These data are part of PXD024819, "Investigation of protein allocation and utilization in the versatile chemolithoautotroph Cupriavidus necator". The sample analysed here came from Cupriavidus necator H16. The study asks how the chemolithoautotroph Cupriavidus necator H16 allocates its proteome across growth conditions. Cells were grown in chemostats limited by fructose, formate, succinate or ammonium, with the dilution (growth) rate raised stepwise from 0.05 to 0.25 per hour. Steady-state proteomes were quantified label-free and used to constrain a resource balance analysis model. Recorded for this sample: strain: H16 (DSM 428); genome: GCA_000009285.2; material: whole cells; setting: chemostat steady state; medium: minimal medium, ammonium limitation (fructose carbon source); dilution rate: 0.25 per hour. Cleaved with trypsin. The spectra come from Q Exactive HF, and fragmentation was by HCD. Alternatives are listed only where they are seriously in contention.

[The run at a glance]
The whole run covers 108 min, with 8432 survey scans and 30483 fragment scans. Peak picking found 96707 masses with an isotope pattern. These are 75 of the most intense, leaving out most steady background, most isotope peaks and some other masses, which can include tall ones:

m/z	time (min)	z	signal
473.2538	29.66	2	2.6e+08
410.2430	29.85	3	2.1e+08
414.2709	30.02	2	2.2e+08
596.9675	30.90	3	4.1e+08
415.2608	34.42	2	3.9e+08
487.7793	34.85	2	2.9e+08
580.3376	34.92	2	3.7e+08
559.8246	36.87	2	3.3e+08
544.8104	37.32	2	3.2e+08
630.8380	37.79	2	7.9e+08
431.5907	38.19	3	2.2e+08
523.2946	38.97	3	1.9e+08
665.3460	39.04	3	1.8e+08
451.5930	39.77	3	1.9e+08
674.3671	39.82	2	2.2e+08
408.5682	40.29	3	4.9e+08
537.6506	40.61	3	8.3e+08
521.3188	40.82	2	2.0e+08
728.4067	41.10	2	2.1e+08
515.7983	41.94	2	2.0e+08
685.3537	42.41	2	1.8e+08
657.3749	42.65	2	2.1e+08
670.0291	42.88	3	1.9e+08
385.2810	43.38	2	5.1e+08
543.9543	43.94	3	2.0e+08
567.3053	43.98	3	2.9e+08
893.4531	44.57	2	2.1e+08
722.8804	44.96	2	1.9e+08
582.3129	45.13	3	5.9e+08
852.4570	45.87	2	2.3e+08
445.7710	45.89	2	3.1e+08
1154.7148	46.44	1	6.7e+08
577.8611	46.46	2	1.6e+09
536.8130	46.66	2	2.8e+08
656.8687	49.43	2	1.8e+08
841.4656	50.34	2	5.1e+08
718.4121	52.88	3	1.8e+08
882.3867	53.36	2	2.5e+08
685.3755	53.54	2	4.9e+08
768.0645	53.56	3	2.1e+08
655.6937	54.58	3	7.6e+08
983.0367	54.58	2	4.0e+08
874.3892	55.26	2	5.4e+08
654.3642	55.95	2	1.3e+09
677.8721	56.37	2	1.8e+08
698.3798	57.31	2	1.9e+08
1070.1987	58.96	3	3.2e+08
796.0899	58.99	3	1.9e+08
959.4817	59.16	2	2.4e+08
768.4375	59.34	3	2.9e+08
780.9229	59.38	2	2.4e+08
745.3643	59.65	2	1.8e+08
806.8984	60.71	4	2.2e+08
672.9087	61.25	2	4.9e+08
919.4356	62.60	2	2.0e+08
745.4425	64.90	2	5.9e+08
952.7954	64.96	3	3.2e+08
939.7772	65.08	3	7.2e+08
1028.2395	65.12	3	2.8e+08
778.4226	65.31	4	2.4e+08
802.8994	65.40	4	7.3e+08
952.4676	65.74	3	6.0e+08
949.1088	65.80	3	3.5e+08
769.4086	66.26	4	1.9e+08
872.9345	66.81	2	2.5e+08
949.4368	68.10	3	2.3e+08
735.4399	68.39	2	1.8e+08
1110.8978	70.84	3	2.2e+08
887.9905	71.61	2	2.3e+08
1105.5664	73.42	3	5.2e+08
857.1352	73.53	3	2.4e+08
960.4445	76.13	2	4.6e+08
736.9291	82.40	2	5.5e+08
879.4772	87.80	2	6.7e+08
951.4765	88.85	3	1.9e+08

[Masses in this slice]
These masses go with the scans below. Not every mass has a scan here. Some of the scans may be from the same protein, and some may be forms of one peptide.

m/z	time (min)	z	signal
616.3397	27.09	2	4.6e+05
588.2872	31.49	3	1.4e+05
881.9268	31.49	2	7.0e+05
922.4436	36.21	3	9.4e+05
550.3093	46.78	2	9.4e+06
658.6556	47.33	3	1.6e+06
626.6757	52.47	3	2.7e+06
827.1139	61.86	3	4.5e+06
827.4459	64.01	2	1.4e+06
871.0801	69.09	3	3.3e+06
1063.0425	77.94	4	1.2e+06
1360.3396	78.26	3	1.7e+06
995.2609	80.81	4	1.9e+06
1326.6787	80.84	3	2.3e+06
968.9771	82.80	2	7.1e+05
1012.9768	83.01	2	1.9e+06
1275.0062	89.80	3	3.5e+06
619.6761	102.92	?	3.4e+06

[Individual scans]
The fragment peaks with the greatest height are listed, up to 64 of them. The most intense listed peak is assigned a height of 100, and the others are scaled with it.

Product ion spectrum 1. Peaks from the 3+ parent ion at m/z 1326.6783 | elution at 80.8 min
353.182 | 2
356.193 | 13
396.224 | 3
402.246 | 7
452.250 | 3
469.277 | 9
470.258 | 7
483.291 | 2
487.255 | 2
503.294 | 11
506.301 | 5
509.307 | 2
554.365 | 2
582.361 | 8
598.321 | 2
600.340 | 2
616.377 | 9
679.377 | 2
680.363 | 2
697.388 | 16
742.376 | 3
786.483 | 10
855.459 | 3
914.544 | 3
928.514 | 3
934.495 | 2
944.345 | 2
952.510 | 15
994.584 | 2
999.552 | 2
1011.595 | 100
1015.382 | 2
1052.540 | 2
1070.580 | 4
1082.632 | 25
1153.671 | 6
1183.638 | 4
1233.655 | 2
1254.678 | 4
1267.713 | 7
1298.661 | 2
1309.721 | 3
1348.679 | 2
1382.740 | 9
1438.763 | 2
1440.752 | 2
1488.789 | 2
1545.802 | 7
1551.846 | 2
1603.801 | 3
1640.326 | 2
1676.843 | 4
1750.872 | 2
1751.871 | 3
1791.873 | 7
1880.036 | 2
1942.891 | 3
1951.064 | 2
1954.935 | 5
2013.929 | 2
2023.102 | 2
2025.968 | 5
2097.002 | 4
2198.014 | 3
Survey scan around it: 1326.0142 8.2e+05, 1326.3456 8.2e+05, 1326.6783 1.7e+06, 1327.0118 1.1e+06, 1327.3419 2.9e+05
Suggested sequence: VQQLLDPGTPFLELSQLAAYDMYDNAAPGAGIITGIGR via the M+2 peak, 0.99
Matched peaks: {"internal-PGTP": 353.18, "b3": 356.19, "internal-PGAGI": 396.22, "y4": 402.25, "b4-NH3": 452.25, "b4": 469.28, "internal-QLLD": 470.26, "internal-QQLL": 483.29, "internal-PFLE": 487.26, "y5": 503.29, "y11++": 506.30, "internal-PGAGII": 509.31, "a5": 554.37, "b5": 582.36, "internal-PFLEL": 600.34, "y6": 616.38, "b6-H2O": 679.38, "b6-NH3": 680.36, "b6": 697.39, "y8": 786.48, "y10": 914.54, "b9-H2O": 934.50, "b9": 952.51, "y11": 1011.60, "y12": 1082.63, "y13": 1153.67, "y14": 1267.71, "b12": 1309.72, "y15": 1382.74, "b13": 1438.76, "y16": 1545.80, "b14": 1551.85, "y32++": 1640.33, "y17": 1676.84, "y18": 1791.87, "b18": 1951.06, "y19": 1954.94, "y20": 2025.97, "y21": 2097.00}

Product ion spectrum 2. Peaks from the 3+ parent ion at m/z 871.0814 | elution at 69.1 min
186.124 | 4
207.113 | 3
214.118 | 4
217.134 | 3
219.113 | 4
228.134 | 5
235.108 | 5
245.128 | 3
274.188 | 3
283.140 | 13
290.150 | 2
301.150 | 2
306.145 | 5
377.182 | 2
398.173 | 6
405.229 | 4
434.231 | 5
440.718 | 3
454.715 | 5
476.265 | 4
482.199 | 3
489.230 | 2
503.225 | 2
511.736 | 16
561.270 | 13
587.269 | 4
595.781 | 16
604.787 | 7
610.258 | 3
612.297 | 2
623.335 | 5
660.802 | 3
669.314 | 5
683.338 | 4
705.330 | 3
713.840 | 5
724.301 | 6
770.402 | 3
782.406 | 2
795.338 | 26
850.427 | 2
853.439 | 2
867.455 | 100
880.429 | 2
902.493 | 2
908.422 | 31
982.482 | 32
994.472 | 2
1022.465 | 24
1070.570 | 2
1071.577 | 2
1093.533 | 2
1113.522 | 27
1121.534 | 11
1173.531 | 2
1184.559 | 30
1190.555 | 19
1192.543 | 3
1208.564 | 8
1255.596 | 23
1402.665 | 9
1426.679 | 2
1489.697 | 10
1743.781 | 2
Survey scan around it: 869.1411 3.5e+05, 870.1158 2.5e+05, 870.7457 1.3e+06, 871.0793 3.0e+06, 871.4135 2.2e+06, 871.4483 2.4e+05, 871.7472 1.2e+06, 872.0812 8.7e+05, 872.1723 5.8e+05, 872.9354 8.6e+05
Suggested sequence: DASAHGANAINVSFAAMDPFFAMVR via the M+1 peak, 0.99
Matched peaks: {"internal-NV-CO": 186.12, "internal-SF-CO": 207.11, "internal-NV": 214.12, "internal-PF-CO": 217.13, "internal-FA": 219.11, "internal-IN": 228.13, "internal-SF": 235.11, "internal-PF": 245.13, "y2": 274.19, "internal-NVS-H2O": 283.14, "internal-FAA": 290.15, "internal-NVS": 301.15, "internal-SFA": 306.15, "internal-SFAA": 377.18, "b9++": 398.17, "y3": 405.23, "y7++": 434.23, "b10++": 454.72, "y4": 476.27, "b5": 482.20, "b11-NH3++": 503.23, "b11++": 511.74, "b12++": 561.27, "b13-H2O++": 595.78, "b13++": 604.79, "b7": 610.26, "y5": 623.34, "b14-H2O++": 669.31, "b15-NH3++": 705.33, "b15++": 713.84, "b8": 724.30, "y6": 770.40, "b9": 795.34, "y7-NH3": 850.43, "y7": 867.46, "a10": 880.43, "b10": 908.42, "y8": 982.48, "a11": 994.47, "b11": 1022.47, "a12": 1093.53, "y9": 1113.52, "b12": 1121.53, "y10": 1184.56, "b13-H2O": 1190.56, "b13": 1208.56, "y11": 1255.60, "y12": 1402.67, "b15": 1426.68, "y13": 1489.70, "b18": 1743.78}

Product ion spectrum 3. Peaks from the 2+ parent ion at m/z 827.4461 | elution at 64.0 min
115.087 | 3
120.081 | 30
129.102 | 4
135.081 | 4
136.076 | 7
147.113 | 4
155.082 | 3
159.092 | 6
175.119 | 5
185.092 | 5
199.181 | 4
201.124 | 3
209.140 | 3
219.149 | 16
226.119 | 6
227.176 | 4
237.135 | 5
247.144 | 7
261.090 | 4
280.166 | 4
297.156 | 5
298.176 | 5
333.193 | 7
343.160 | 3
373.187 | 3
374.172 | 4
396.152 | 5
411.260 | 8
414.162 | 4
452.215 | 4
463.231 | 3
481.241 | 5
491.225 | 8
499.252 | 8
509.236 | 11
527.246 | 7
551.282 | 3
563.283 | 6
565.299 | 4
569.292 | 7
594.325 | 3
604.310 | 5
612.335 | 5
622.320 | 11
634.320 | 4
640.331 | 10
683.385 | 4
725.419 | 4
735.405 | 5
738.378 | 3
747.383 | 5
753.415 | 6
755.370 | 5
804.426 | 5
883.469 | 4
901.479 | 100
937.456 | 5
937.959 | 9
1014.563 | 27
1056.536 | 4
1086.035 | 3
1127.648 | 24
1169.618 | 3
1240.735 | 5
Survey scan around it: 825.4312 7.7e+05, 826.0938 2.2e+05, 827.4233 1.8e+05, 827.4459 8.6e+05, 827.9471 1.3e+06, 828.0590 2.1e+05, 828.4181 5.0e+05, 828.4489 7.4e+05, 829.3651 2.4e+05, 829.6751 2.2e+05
Suggested sequence: GN(deam)GPSLLIPGLATEWK, 0.95
Matched peaks: {"y1-H2O": 129.10, "y1": 147.11, "internal-GP": 155.08, "W immonium": 159.09, "internal-PS": 185.09, "internal-LL-CO": 199.18, "internal-SL": 201.12, "internal-LL": 227.18, "internal-PSL-H2O": 280.17, "internal-PSL": 298.18, "y2": 333.19, "b5-H2O": 396.15, "internal-PSLL": 411.26, "b5": 414.16, "a6": 499.25, "b6-H2O": 509.24, "b6": 527.25, "y4": 563.28, "internal-PGLATE": 569.29, "a7": 612.34, "b7-H2O": 622.32, "y5": 634.32, "b7": 640.33, "a8": 725.42, "b8-H2O": 735.41, "b8": 753.42, "y7": 804.43, "y8-H2O": 883.47, "y8": 901.48, "y9": 1014.56, "y10": 1127.65, "y11": 1240.74}

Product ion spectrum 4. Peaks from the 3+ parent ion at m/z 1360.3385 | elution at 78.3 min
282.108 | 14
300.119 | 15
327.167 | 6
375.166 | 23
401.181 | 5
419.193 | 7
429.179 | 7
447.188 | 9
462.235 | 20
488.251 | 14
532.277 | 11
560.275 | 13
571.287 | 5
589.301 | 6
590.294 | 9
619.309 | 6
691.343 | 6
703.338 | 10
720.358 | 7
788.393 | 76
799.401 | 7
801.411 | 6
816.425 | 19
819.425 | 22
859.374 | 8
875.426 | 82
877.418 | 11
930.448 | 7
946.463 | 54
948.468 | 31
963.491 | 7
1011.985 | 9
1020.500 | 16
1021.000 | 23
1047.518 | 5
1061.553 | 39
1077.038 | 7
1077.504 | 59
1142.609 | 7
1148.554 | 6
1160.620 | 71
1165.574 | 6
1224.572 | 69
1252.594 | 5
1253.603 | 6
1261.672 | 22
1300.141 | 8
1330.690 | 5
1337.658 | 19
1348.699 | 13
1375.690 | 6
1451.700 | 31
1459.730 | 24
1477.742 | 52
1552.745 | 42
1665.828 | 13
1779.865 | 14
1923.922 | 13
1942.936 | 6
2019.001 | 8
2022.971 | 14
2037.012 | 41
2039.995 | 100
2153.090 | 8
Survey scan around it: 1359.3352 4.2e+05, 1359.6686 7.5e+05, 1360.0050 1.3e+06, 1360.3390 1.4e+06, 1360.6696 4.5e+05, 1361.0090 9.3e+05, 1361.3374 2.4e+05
Suggested sequence: KIDDFTVELVTSEPDSFLPYNLTNLFMASPTQWEK via the M+3 peak, 0.99
Matched peaks: {"internal-PDS-H2O": 282.11, "internal-PDS": 300.12, "internal-PTQ": 327.17, "internal-PYN": 375.17, "internal-PDSF": 447.19, "y3": 462.24, "internal-LPYN": 488.25, "internal-PDSFL": 560.28, "internal-PYNLT": 589.30, "y4": 590.29, "b5": 619.31, "y5": 691.34, "internal-PYNLTN": 703.34, "b6": 720.36, "y6": 788.39, "b7-H2O": 801.41, "b7": 819.43, "y7": 875.43, "y8": 946.46, "b8": 948.47, "y17-NH3++": 1011.99, "y17++": 1020.50, "y17++ isotope": 1021.00, "b9": 1061.55, "y18++": 1077.04, "y9": 1077.50, "b10-H2O": 1142.61, "b10": 1160.62, "y10": 1224.57, "b11": 1261.67, "y22++": 1300.14, "b12-H2O": 1330.69, "y11": 1337.66, "b12": 1348.70, "y12": 1451.70, "b13-H2O": 1459.73, "b13": 1477.74, "y13": 1552.75, "y14": 1665.83, "y15": 1779.87, "b17": 1923.92, "y16": 1942.94, "b18-H2O": 2019.00, "y17-NH3": 2022.97, "b18": 2037.01, "y17": 2040.00, "y18": 2153.09}

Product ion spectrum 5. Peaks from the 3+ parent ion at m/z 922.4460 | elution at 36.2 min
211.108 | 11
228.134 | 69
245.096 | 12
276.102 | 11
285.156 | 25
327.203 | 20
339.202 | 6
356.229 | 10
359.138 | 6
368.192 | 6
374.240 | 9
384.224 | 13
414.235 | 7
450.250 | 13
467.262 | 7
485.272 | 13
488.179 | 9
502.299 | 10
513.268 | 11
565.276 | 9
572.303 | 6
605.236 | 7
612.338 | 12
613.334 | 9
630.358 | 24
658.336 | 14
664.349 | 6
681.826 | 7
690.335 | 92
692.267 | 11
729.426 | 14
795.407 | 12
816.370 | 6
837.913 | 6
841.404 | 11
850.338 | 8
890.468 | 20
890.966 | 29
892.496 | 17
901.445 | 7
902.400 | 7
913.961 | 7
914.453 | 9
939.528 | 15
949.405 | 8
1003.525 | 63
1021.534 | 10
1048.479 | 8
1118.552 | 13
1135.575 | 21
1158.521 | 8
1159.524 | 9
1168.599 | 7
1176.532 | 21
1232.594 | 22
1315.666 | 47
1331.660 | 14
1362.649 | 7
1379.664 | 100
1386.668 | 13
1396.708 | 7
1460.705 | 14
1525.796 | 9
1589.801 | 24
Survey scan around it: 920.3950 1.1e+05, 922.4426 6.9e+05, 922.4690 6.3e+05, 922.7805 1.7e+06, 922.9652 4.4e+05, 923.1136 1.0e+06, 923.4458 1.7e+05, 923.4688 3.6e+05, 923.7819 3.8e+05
Suggested sequence: VQVSASGSGQM(ox)QPLPM(ox)NEYVQQNLK, 0.99
Matched peaks: {"b2-NH3": 211.11, "b2": 228.13, "internal-PM(ox)": 245.10, "internal-QM(ox)": 276.10, "b3": 327.20, "internal-QPL": 339.20, "y3-H2O": 356.23, "internal-PM(ox)N": 359.14, "y3": 374.24, "b4": 414.24, "b5-H2O": 467.26, "b5": 485.27, "internal-PM(ox)NE": 488.18, "y4": 502.30, "b6": 572.30, "y5-NH3": 613.33, "y5": 630.36, "y11-CH4SO++": 658.34, "y11-NH3++": 681.83, "y11++": 690.34, "y6": 729.43, "y13++": 795.41, "y7": 892.50, "b10": 901.45, "y8-H2O": 1003.53, "y8": 1021.53, "b11": 1048.48, "y9-NH3": 1118.55, "y9": 1135.58, "b12-H2O": 1158.52, "b12-H2O isotope": 1159.52, "b12": 1176.53, "y11-CH4SO": 1315.67, "y11-NH3": 1362.65, "y11": 1379.66, "b14": 1386.67, "y13-CH4SO": 1525.80, "y13": 1589.80}

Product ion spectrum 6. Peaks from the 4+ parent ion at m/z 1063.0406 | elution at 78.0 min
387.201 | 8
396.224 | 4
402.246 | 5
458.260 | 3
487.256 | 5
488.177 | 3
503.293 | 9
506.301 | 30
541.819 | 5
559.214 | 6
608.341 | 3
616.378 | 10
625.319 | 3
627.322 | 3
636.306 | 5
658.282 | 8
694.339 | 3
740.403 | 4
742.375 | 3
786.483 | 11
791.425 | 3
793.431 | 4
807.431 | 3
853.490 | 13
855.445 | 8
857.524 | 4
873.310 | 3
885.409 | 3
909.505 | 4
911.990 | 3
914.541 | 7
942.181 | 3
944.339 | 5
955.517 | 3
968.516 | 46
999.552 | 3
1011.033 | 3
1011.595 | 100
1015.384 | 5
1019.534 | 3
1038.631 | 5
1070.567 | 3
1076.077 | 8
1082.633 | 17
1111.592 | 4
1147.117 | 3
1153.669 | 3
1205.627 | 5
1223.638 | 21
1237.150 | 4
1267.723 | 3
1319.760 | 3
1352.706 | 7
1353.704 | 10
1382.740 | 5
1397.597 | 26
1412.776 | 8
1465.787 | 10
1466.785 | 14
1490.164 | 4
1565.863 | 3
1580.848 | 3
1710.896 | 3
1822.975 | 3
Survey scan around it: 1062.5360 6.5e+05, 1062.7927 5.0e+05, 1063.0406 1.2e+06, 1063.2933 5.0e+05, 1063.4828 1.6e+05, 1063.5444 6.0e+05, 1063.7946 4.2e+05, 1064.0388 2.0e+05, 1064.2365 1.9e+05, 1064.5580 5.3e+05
Suggested sequence: DRVQQLLDPGTPFLELSQLAAYDMYDNAAPGAGIITGIGR via the M+2 peak, 0.98
Matched peaks: {"internal-PGAGI": 396.22, "y4": 402.25, "internal-PFLE": 487.26, "y5": 503.29, "y11++": 506.30, "y12++": 541.82, "y6": 616.38, "b5": 627.32, "b6": 740.40, "y8": 786.48, "b7": 853.49, "b15++": 855.45, "y9": 857.52, "b16++": 911.99, "y10": 914.54, "b8": 968.52, "y11": 1011.60, "b18++": 1019.53, "b19++": 1076.08, "y12": 1082.63, "b20++": 1111.59, "b21++": 1147.12, "y13": 1153.67, "b11-H2O": 1205.63, "b11": 1223.64, "y14": 1267.72, "y15": 1382.74, "b14": 1580.85, "b16": 1822.98}

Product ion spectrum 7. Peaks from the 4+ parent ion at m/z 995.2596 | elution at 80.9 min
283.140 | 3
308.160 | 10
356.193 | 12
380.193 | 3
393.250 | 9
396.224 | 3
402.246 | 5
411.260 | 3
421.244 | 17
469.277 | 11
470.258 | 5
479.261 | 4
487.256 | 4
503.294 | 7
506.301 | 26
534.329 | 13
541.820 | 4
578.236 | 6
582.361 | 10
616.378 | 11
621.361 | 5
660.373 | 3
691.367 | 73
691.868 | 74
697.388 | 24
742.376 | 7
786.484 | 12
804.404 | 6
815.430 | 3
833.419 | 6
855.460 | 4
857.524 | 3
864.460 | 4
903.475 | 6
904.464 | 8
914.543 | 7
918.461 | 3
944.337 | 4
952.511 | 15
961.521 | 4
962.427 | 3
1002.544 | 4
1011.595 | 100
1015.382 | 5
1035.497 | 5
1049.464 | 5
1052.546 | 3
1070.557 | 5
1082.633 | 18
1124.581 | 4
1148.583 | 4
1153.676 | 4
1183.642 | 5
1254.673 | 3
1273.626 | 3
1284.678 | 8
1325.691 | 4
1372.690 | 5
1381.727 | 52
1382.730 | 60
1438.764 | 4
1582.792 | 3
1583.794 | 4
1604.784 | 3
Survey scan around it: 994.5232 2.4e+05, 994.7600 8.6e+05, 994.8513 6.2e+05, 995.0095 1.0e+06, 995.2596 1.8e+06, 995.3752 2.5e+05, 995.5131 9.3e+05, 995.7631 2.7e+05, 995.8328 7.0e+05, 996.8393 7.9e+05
Suggested sequence: VQQLLDPGTPFLELSQLAAYDMYDNAAPGAGIITGIGR via the M+2 peak, 0.85
Matched peaks: {"internal-PGAG": 283.14, "b3": 356.19, "internal-PGAGI": 396.22, "y4": 402.25, "b4": 469.28, "internal-QLLD": 470.26, "internal-PFLE": 487.26, "y5": 503.29, "y11++": 506.30, "y12++": 541.82, "b5": 582.36, "y6": 616.38, "y15++": 691.87, "b6": 697.39, "y8": 786.48, "y9": 857.52, "y10": 914.54, "b9": 952.51, "y11": 1011.60, "y12": 1082.63, "y13": 1153.68, "y15": 1382.73, "b13": 1438.76, "y31-H2O++": 1582.79}

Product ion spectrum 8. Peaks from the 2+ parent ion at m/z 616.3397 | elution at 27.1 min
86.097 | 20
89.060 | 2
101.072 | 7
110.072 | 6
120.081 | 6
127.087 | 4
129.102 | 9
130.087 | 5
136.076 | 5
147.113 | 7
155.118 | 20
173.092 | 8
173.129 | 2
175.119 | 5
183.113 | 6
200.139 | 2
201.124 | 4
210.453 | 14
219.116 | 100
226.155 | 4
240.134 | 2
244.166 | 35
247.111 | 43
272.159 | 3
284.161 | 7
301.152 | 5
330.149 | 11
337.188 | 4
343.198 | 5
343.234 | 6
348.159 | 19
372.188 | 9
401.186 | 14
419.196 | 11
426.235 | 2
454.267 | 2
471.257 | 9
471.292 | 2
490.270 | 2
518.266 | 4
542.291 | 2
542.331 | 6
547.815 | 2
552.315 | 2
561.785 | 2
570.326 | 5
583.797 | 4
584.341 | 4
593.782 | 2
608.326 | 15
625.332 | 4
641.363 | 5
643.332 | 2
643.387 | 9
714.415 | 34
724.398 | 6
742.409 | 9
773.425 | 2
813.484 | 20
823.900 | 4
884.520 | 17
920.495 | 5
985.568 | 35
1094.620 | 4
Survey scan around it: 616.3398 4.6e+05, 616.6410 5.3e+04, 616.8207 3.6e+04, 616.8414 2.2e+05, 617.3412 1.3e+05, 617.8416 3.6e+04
Suggested sequence: M(ox)VTAVATAQVPK, 0.99
Matched peaks: {"Q immonium": 101.07, "y1-H2O": 129.10, "y1-NH3": 130.09, "y1": 147.11, "internal-TA": 173.09, "internal-VT-CO": 173.13, "b2-CH4SO": 183.11, "internal-VT": 201.12, "a2": 219.12, "y2-H2O": 226.16, "y2": 244.17, "b2": 247.11, "internal-VTA": 272.16, "b3-CH4SO": 284.16, "internal-TAQ": 301.15, "b3-H2O": 330.15, "internal-TAVA": 343.20, "y3": 343.23, "b3": 348.16, "internal-ATAQ": 372.19, "b4-H2O": 401.19, "b4": 419.20, "y4-NH3": 454.27, "y4": 471.29, "a5": 490.27, "b5": 518.27, "y5": 542.33, "prec-CH4SO++": 584.34, "y7": 714.42, "y8": 813.48, "y9": 884.52, "y10": 985.57}

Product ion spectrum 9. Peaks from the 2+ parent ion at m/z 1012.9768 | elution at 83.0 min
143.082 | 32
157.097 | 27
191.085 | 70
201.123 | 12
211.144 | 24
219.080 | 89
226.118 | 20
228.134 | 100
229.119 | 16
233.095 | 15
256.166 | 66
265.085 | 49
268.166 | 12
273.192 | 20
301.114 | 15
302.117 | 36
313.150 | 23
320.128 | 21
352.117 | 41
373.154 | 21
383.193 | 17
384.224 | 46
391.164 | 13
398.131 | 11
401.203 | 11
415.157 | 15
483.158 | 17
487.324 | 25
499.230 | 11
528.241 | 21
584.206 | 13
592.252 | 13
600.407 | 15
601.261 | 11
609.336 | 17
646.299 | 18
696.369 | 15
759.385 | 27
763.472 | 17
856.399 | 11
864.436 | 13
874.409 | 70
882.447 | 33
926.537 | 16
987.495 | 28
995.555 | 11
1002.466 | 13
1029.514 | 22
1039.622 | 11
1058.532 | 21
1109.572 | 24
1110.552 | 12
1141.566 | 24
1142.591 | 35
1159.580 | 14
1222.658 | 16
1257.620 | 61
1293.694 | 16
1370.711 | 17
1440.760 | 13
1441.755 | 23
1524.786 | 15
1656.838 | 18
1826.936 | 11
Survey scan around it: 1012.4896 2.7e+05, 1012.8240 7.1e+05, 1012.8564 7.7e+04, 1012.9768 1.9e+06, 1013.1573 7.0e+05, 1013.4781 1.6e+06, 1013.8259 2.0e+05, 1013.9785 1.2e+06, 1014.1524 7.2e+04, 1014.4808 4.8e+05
Suggested sequence: GVVQPQSWFIDIATMSMD, 0.99
Matched peaks: {"b2": 157.10, "b3": 256.17, "y2": 265.09, "internal-TMS-H2O": 302.12, "internal-PQS": 313.15, "internal-TMS": 320.13, "y3": 352.12, "b4": 384.22, "internal-ATMS": 391.16, "internal-DIAT": 401.20, "y4": 483.16, "internal-PQSW": 499.23, "y5": 584.21, "b6": 609.34, "internal-PQSWF": 646.30, "b7": 696.37, "internal-PQSWFI": 759.39, "b8-H2O": 864.44, "b8": 882.45, "b9": 1029.51, "b10": 1142.59, "b11": 1257.62, "b12": 1370.71, "b13": 1441.76, "b14-H2O": 1524.79}

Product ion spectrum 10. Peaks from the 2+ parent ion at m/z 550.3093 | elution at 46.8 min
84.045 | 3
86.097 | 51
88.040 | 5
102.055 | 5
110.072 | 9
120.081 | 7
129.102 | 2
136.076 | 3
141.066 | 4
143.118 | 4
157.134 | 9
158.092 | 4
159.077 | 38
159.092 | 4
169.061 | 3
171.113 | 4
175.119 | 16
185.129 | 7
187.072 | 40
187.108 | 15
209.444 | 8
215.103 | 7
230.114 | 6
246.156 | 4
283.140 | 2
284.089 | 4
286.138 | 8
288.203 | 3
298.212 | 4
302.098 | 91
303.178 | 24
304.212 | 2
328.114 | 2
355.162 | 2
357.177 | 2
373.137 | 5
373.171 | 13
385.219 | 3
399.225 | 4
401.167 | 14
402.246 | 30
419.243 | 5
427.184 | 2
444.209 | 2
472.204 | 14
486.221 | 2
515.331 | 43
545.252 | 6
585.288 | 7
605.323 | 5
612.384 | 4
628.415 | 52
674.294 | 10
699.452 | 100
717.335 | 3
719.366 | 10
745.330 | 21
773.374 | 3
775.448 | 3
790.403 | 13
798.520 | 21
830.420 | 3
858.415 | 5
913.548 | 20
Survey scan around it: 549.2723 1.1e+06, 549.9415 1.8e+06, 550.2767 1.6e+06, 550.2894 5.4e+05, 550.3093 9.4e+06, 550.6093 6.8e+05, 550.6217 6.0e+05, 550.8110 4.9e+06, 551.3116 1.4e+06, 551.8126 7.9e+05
Suggested sequence: DADVALLVGAR, 0.90
Matched peaks: {"L/I immonium": 86.10, "a1": 88.04, "internal-VA-CO": 143.12, "internal-AL-CO": 157.13, "y1-NH3": 158.09, "a2": 159.08, "b2-H2O": 169.06, "internal-VA": 171.11, "y1": 175.12, "internal-AL": 185.13, "b2": 187.07, "internal-DV-CO": 187.11, "internal-DV": 215.10, "y2": 246.16, "b3-H2O": 284.09, "internal-ADV": 286.14, "internal-ALL": 298.21, "b3": 302.10, "y3": 303.18, "internal-ADVA": 357.18, "a4": 373.17, "y4-NH3": 385.22, "internal-DVAL": 399.23, "b4": 401.17, "y4": 402.25, "a5": 444.21, "b5": 472.20, "y5": 515.33, "b6": 585.29, "y6": 628.42, "y7": 699.45, "y8": 798.52, "y9": 913.55}

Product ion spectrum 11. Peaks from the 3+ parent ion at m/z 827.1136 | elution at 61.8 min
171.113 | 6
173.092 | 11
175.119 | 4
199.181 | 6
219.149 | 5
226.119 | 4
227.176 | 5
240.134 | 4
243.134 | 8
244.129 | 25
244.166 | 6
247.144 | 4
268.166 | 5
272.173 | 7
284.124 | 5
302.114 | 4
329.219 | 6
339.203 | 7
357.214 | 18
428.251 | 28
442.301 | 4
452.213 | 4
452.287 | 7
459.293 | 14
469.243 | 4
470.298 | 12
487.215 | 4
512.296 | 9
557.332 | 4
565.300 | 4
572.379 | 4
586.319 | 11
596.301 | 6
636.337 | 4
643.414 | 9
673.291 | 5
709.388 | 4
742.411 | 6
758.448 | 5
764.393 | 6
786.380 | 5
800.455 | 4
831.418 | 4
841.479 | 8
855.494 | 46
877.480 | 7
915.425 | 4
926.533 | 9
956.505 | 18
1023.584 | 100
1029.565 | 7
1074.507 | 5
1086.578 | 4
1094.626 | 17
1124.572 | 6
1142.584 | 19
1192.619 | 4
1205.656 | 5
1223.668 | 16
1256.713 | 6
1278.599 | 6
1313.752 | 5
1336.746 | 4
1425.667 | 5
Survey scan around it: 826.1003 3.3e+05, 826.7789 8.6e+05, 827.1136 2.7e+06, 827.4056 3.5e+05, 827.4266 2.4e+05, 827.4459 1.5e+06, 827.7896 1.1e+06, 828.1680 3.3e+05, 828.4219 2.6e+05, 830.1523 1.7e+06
Suggested sequence: TAALLSGQVDWIEAPAPDAIAQIK via the M+1 peak, 0.99
Matched peaks: {"b2": 173.09, "internal-LL-CO": 199.18, "b3-H2O": 226.12, "internal-LL": 227.18, "internal-APA": 240.13, "internal-IE": 243.13, "b3": 244.13, "internal-APD": 284.12, "internal-DW": 302.11, "a4": 329.22, "b4-H2O": 339.20, "b4": 357.21, "y8++": 428.25, "a5": 442.30, "internal-PAPDA": 452.21, "b5-H2O": 452.29, "y4": 459.29, "b5": 470.30, "y10++": 512.30, "b6": 557.33, "internal-PAPDAI": 565.30, "y5": 572.38, "internal-PDAIAQ": 596.30, "y6": 643.41, "b8": 742.41, "y7": 758.45, "b9": 841.48, "y8": 855.49, "y9": 926.53, "b10": 956.51, "y10": 1023.58, "y11": 1094.63, "b11-H2O": 1124.57, "b11": 1142.58, "y12-H2O": 1205.66, "y12": 1223.67, "y13": 1336.75}

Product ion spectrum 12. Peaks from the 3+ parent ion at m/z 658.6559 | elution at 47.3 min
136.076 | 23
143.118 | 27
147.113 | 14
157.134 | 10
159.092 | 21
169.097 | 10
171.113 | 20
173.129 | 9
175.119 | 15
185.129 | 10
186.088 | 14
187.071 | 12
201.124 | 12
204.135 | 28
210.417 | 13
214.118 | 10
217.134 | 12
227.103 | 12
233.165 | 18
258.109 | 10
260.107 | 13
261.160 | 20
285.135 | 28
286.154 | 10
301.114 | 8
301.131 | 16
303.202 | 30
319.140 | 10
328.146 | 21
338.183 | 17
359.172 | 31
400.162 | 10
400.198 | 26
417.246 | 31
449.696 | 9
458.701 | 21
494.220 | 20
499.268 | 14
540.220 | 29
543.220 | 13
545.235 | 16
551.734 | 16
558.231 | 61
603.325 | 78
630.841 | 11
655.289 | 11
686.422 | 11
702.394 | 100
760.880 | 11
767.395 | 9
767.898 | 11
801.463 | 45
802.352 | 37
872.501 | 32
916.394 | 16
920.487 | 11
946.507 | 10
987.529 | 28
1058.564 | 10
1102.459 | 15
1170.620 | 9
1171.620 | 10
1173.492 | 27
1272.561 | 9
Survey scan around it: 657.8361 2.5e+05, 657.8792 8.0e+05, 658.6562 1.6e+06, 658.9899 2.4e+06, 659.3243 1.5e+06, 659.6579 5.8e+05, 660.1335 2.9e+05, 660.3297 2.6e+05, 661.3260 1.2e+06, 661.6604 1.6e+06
Suggested sequence: FHDGTPFNADAVVWNVGK, 0.99
Matched peaks: {"internal-AV-CO": 143.12, "y1": 147.11, "W immonium": 159.09, "internal-AV": 171.11, "internal-NA": 186.09, "internal-AD": 187.07, "y2": 204.14, "internal-NV": 214.12, "internal-ADA": 258.11, "b2": 285.14, "internal-VW": 286.15, "internal-NAD": 301.11, "internal-WN": 301.13, "y3": 303.20, "b6-H2O++": 319.14, "b6++": 328.15, "internal-PFN": 359.17, "b3": 400.16, "internal-VWN": 400.20, "y4": 417.25, "b8-H2O++": 449.70, "b8++": 458.70, "b9++": 494.22, "internal-VVWN": 499.27, "b5-H2O": 540.22, "b10-NH3++": 543.22, "internal-PFNAD": 545.24, "b10++": 551.73, "b5": 558.23, "y5": 603.33, "b6": 655.29, "y6": 702.39, "y7": 801.46, "b7": 802.35, "y8": 872.50, "b8": 916.39, "y9": 987.53, "y10": 1058.56, "b10": 1102.46, "b11": 1173.49, "b12": 1272.56}

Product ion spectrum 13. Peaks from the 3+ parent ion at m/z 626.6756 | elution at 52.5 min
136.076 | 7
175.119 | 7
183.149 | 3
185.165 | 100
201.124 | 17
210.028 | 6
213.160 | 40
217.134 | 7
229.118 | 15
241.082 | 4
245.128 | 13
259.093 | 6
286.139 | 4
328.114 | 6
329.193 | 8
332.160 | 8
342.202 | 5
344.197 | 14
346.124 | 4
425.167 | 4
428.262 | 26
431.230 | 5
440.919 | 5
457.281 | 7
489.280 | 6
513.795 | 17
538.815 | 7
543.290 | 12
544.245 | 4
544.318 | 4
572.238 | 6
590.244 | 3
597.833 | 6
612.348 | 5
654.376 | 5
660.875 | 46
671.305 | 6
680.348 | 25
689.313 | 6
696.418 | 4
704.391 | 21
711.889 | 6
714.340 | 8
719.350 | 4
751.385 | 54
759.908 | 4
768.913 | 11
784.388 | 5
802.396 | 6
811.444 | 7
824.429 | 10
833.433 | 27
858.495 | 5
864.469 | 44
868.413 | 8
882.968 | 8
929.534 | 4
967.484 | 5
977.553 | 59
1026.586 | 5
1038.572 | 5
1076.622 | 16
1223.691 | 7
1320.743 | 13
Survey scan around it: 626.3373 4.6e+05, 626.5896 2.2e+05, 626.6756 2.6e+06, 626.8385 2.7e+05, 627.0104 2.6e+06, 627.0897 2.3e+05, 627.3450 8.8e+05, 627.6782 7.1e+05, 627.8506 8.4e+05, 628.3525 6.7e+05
Suggested sequence: IVEESPFVLIAHDVGPR, 0.99
Matched peaks: {"y1": 175.12, "a2": 185.17, "internal-VE-CO": 201.12, "b2": 213.16, "internal-PF-CO": 217.13, "internal-VE": 229.12, "internal-EE-H2O": 241.08, "internal-PF": 245.13, "internal-EE": 259.09, "internal-EES-H2O": 328.11, "y3": 329.19, "y6-NH3++": 332.16, "b3": 342.20, "internal-PFV": 344.20, "internal-EES": 346.12, "y4": 428.26, "internal-SPFV": 431.23, "internal-PFVL": 457.28, "y9++": 489.28, "y10++": 538.82, "y5": 543.29, "y11++": 612.35, "y12++": 660.88, "y6": 680.35, "y13++": 704.39, "y7": 751.39, "y14-H2O++": 759.91, "y14++": 768.91, "b7-H2O": 784.39, "b7": 802.40, "y15-H2O++": 824.43, "y15++": 833.43, "y8": 864.47, "y16++": 882.97, "y9": 977.55, "y10": 1076.62, "y11": 1223.69, "y12": 1320.74}
Another precursor seems to contribute: MIFHANPGVIDLGVNIDHVATLR, charge 4, m/z 626.34; its peaks: y6 696.42, b6 714.34, y7 811.44, b8 868.41, b9 967.48, y9 1038.57

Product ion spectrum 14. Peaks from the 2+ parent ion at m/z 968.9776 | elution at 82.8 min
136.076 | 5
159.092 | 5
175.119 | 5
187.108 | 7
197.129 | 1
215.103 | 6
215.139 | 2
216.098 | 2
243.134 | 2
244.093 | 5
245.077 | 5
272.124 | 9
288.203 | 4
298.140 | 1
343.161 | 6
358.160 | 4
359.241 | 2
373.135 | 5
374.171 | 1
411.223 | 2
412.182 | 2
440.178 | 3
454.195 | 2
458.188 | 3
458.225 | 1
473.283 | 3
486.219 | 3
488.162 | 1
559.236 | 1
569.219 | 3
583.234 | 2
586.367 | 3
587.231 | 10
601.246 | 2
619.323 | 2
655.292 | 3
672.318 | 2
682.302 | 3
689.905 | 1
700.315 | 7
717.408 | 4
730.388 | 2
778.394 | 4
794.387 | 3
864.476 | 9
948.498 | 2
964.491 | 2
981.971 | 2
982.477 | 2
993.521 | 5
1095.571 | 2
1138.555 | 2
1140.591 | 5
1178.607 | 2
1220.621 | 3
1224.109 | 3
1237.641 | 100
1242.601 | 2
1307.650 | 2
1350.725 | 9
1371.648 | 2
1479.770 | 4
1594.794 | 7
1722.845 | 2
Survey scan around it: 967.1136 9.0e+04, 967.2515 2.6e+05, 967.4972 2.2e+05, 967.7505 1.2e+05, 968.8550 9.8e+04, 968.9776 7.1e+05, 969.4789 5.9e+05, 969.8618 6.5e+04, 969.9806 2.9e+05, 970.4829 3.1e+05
Suggested sequence: DVGADELPFEFMLNALR, 0.99
Matched peaks: {"y1": 175.12, "a2": 187.11, "b2": 215.10, "internal-EL-CO": 215.14, "internal-EL": 243.13, "internal-GAD": 244.09, "internal-DE": 245.08, "b3": 272.12, "y2": 288.20, "b4": 343.16, "internal-DEL": 358.16, "y3": 359.24, "internal-GADE": 373.14, "internal-PFE": 374.17, "b5-H2O": 440.18, "b5": 458.19, "y4": 473.28, "a6": 559.24, "b6-H2O": 569.22, "y5": 586.37, "b6": 587.23, "y10++": 619.32, "a7": 672.32, "b7-H2O": 682.30, "b7": 700.32, "y6": 717.41, "y7": 864.48, "y8": 993.52, "y9": 1140.59, "y10-NH3": 1220.62, "y10": 1237.64, "y11": 1350.73, "y12": 1479.77, "y13": 1594.79, "y15": 1722.85}

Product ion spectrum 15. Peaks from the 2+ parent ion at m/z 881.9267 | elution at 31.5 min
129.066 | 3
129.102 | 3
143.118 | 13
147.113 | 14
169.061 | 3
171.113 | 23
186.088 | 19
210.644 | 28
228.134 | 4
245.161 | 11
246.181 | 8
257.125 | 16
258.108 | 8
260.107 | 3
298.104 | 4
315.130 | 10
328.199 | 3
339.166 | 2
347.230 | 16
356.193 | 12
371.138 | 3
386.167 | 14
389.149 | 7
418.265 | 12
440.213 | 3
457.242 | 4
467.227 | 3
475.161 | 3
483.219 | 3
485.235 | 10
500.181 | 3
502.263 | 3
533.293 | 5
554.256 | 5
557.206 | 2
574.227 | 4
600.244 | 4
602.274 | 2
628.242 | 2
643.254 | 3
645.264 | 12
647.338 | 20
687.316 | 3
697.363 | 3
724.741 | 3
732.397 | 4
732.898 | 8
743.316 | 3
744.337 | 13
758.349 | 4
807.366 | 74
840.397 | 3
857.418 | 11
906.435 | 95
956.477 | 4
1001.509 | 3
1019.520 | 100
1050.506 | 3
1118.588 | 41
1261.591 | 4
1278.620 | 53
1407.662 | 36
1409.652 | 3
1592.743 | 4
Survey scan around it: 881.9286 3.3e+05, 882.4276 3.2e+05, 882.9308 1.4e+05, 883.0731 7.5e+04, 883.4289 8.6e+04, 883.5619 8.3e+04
Suggested sequence: VAGQEC(cam)VIVC(cam)NDATVK, 0.99
Matched peaks: {"internal-AG": 129.07, "y1-H2O": 129.10, "a2": 143.12, "y1": 147.11, "b2": 171.11, "internal-GQ": 186.09, "b3": 228.13, "y2": 246.18, "internal-AGQ": 257.13, "internal-QE": 258.11, "internal-C(cam)V": 260.11, "internal-GQE": 315.13, "a4": 328.20, "b4-NH3": 339.17, "y3": 347.23, "b4": 356.19, "internal-EC(cam)V-H2O": 371.14, "internal-AGQE": 386.17, "internal-EC(cam)V": 389.15, "y4": 418.27, "a5": 457.24, "b5-H2O": 467.23, "internal-GQEC(cam)": 475.16, "b5": 485.24, "y5": 533.29, "b6-NH3": 628.24, "b6": 645.26, "y6": 647.34, "b7": 744.34, "y7": 807.37, "b8-NH3": 840.40, "b8": 857.42, "y8": 906.44, "y9-H2O": 1001.51, "y9": 1019.52, "y10": 1118.59, "y11-NH3": 1261.59, "y11": 1278.62, "y12": 1407.66, "y14": 1592.74}

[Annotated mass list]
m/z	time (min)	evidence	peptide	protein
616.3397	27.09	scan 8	M(ox)VTAVATAQVPK	Carboxyltransferase (Q0KF92)
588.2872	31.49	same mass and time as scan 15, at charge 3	VAGQEC(cam)VIVC(cam)NDATVK	Carboxyltransferase (Q0KF92)
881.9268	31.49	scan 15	VAGQEC(cam)VIVC(cam)NDATVK	Carboxyltransferase (Q0KF92)
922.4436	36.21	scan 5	VQVSASGSGQM(ox)QPLPM(ox)NEYVQQNLK	ABC-type transporter, periplasmic component: PepT family (Q0KBL2)
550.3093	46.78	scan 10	DADVALLVGAR	-
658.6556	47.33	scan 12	FHDGTPFNADAVVWNVGK	ABC-type transporter, periplasmic component: PepT family (Q0KBL2)
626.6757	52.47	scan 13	IVEESPFVLIAHDVGPR	ABC-type transporter, periplasmic component: PepT family (Q0KBL2)
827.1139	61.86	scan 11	TAALLSGQVDWIEAPAPDAIAQIK via the M+1 peak	ABC-type transporter, periplasmic component: PepT family (Q0KBL2)
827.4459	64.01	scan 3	GN(deam)GPSLLIPGLATEWK	ABC-type transporter, periplasmic component: PepT family (Q0KBL2)
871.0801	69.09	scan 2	DASAHGANAINVSFAAMDPFFAMVR via the M+1 peak	ABC-type transporter, periplasmic component: PepT family (Q0KBL2)
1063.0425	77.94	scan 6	DRVQQLLDPGTPFLELSQLAAYDMYDNAAPGAGIITGIGR via the M+2 peak	Carboxyltransferase (Q0KF92)
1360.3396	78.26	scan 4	KIDDFTVELVTSEPDSFLPYNLTNLFMASPTQWEK via the M+3 peak	ABC-type transporter, periplasmic component: PepT family (Q0KBL2)
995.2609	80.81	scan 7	VQQLLDPGTPFLELSQLAAYDMYDNAAPGAGIITGIGR via the M+2 peak	Carboxyltransferase (Q0KF92)
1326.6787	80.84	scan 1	VQQLLDPGTPFLELSQLAAYDMYDNAAPGAGIITGIGR via the M+2 peak	Carboxyltransferase (Q0KF92)
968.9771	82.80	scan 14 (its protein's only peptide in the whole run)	DVGADELPFEFMLNALR	Heme chaperone HemW (A0AAE6DG06) (rests on one peptide)
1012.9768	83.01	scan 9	GVVQPQSWFIDIATMSMD	ABC-type transporter, periplasmic component: PepT family (Q0KBL2)
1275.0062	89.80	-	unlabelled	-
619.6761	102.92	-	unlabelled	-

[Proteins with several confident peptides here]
- Scans 1, 6, 7, 8 and 15: 4 peptides of Carboxyltransferase (H16_A0177, Q0KF92). These scans cover residues 58-113 and 397-408 of its 535 residues.
- Scans 2, 3, 4, 5, 9, 11, 12 and 13: 8 peptides of ABC-type transporter, periplasmic component: PepT family (H16_A1474, Q0KBL2). These scans cover residues 81-96, 115-132, 161-195, 271-294, 394-418, 444-468, 517-533 and 541-558 of its 558 residues.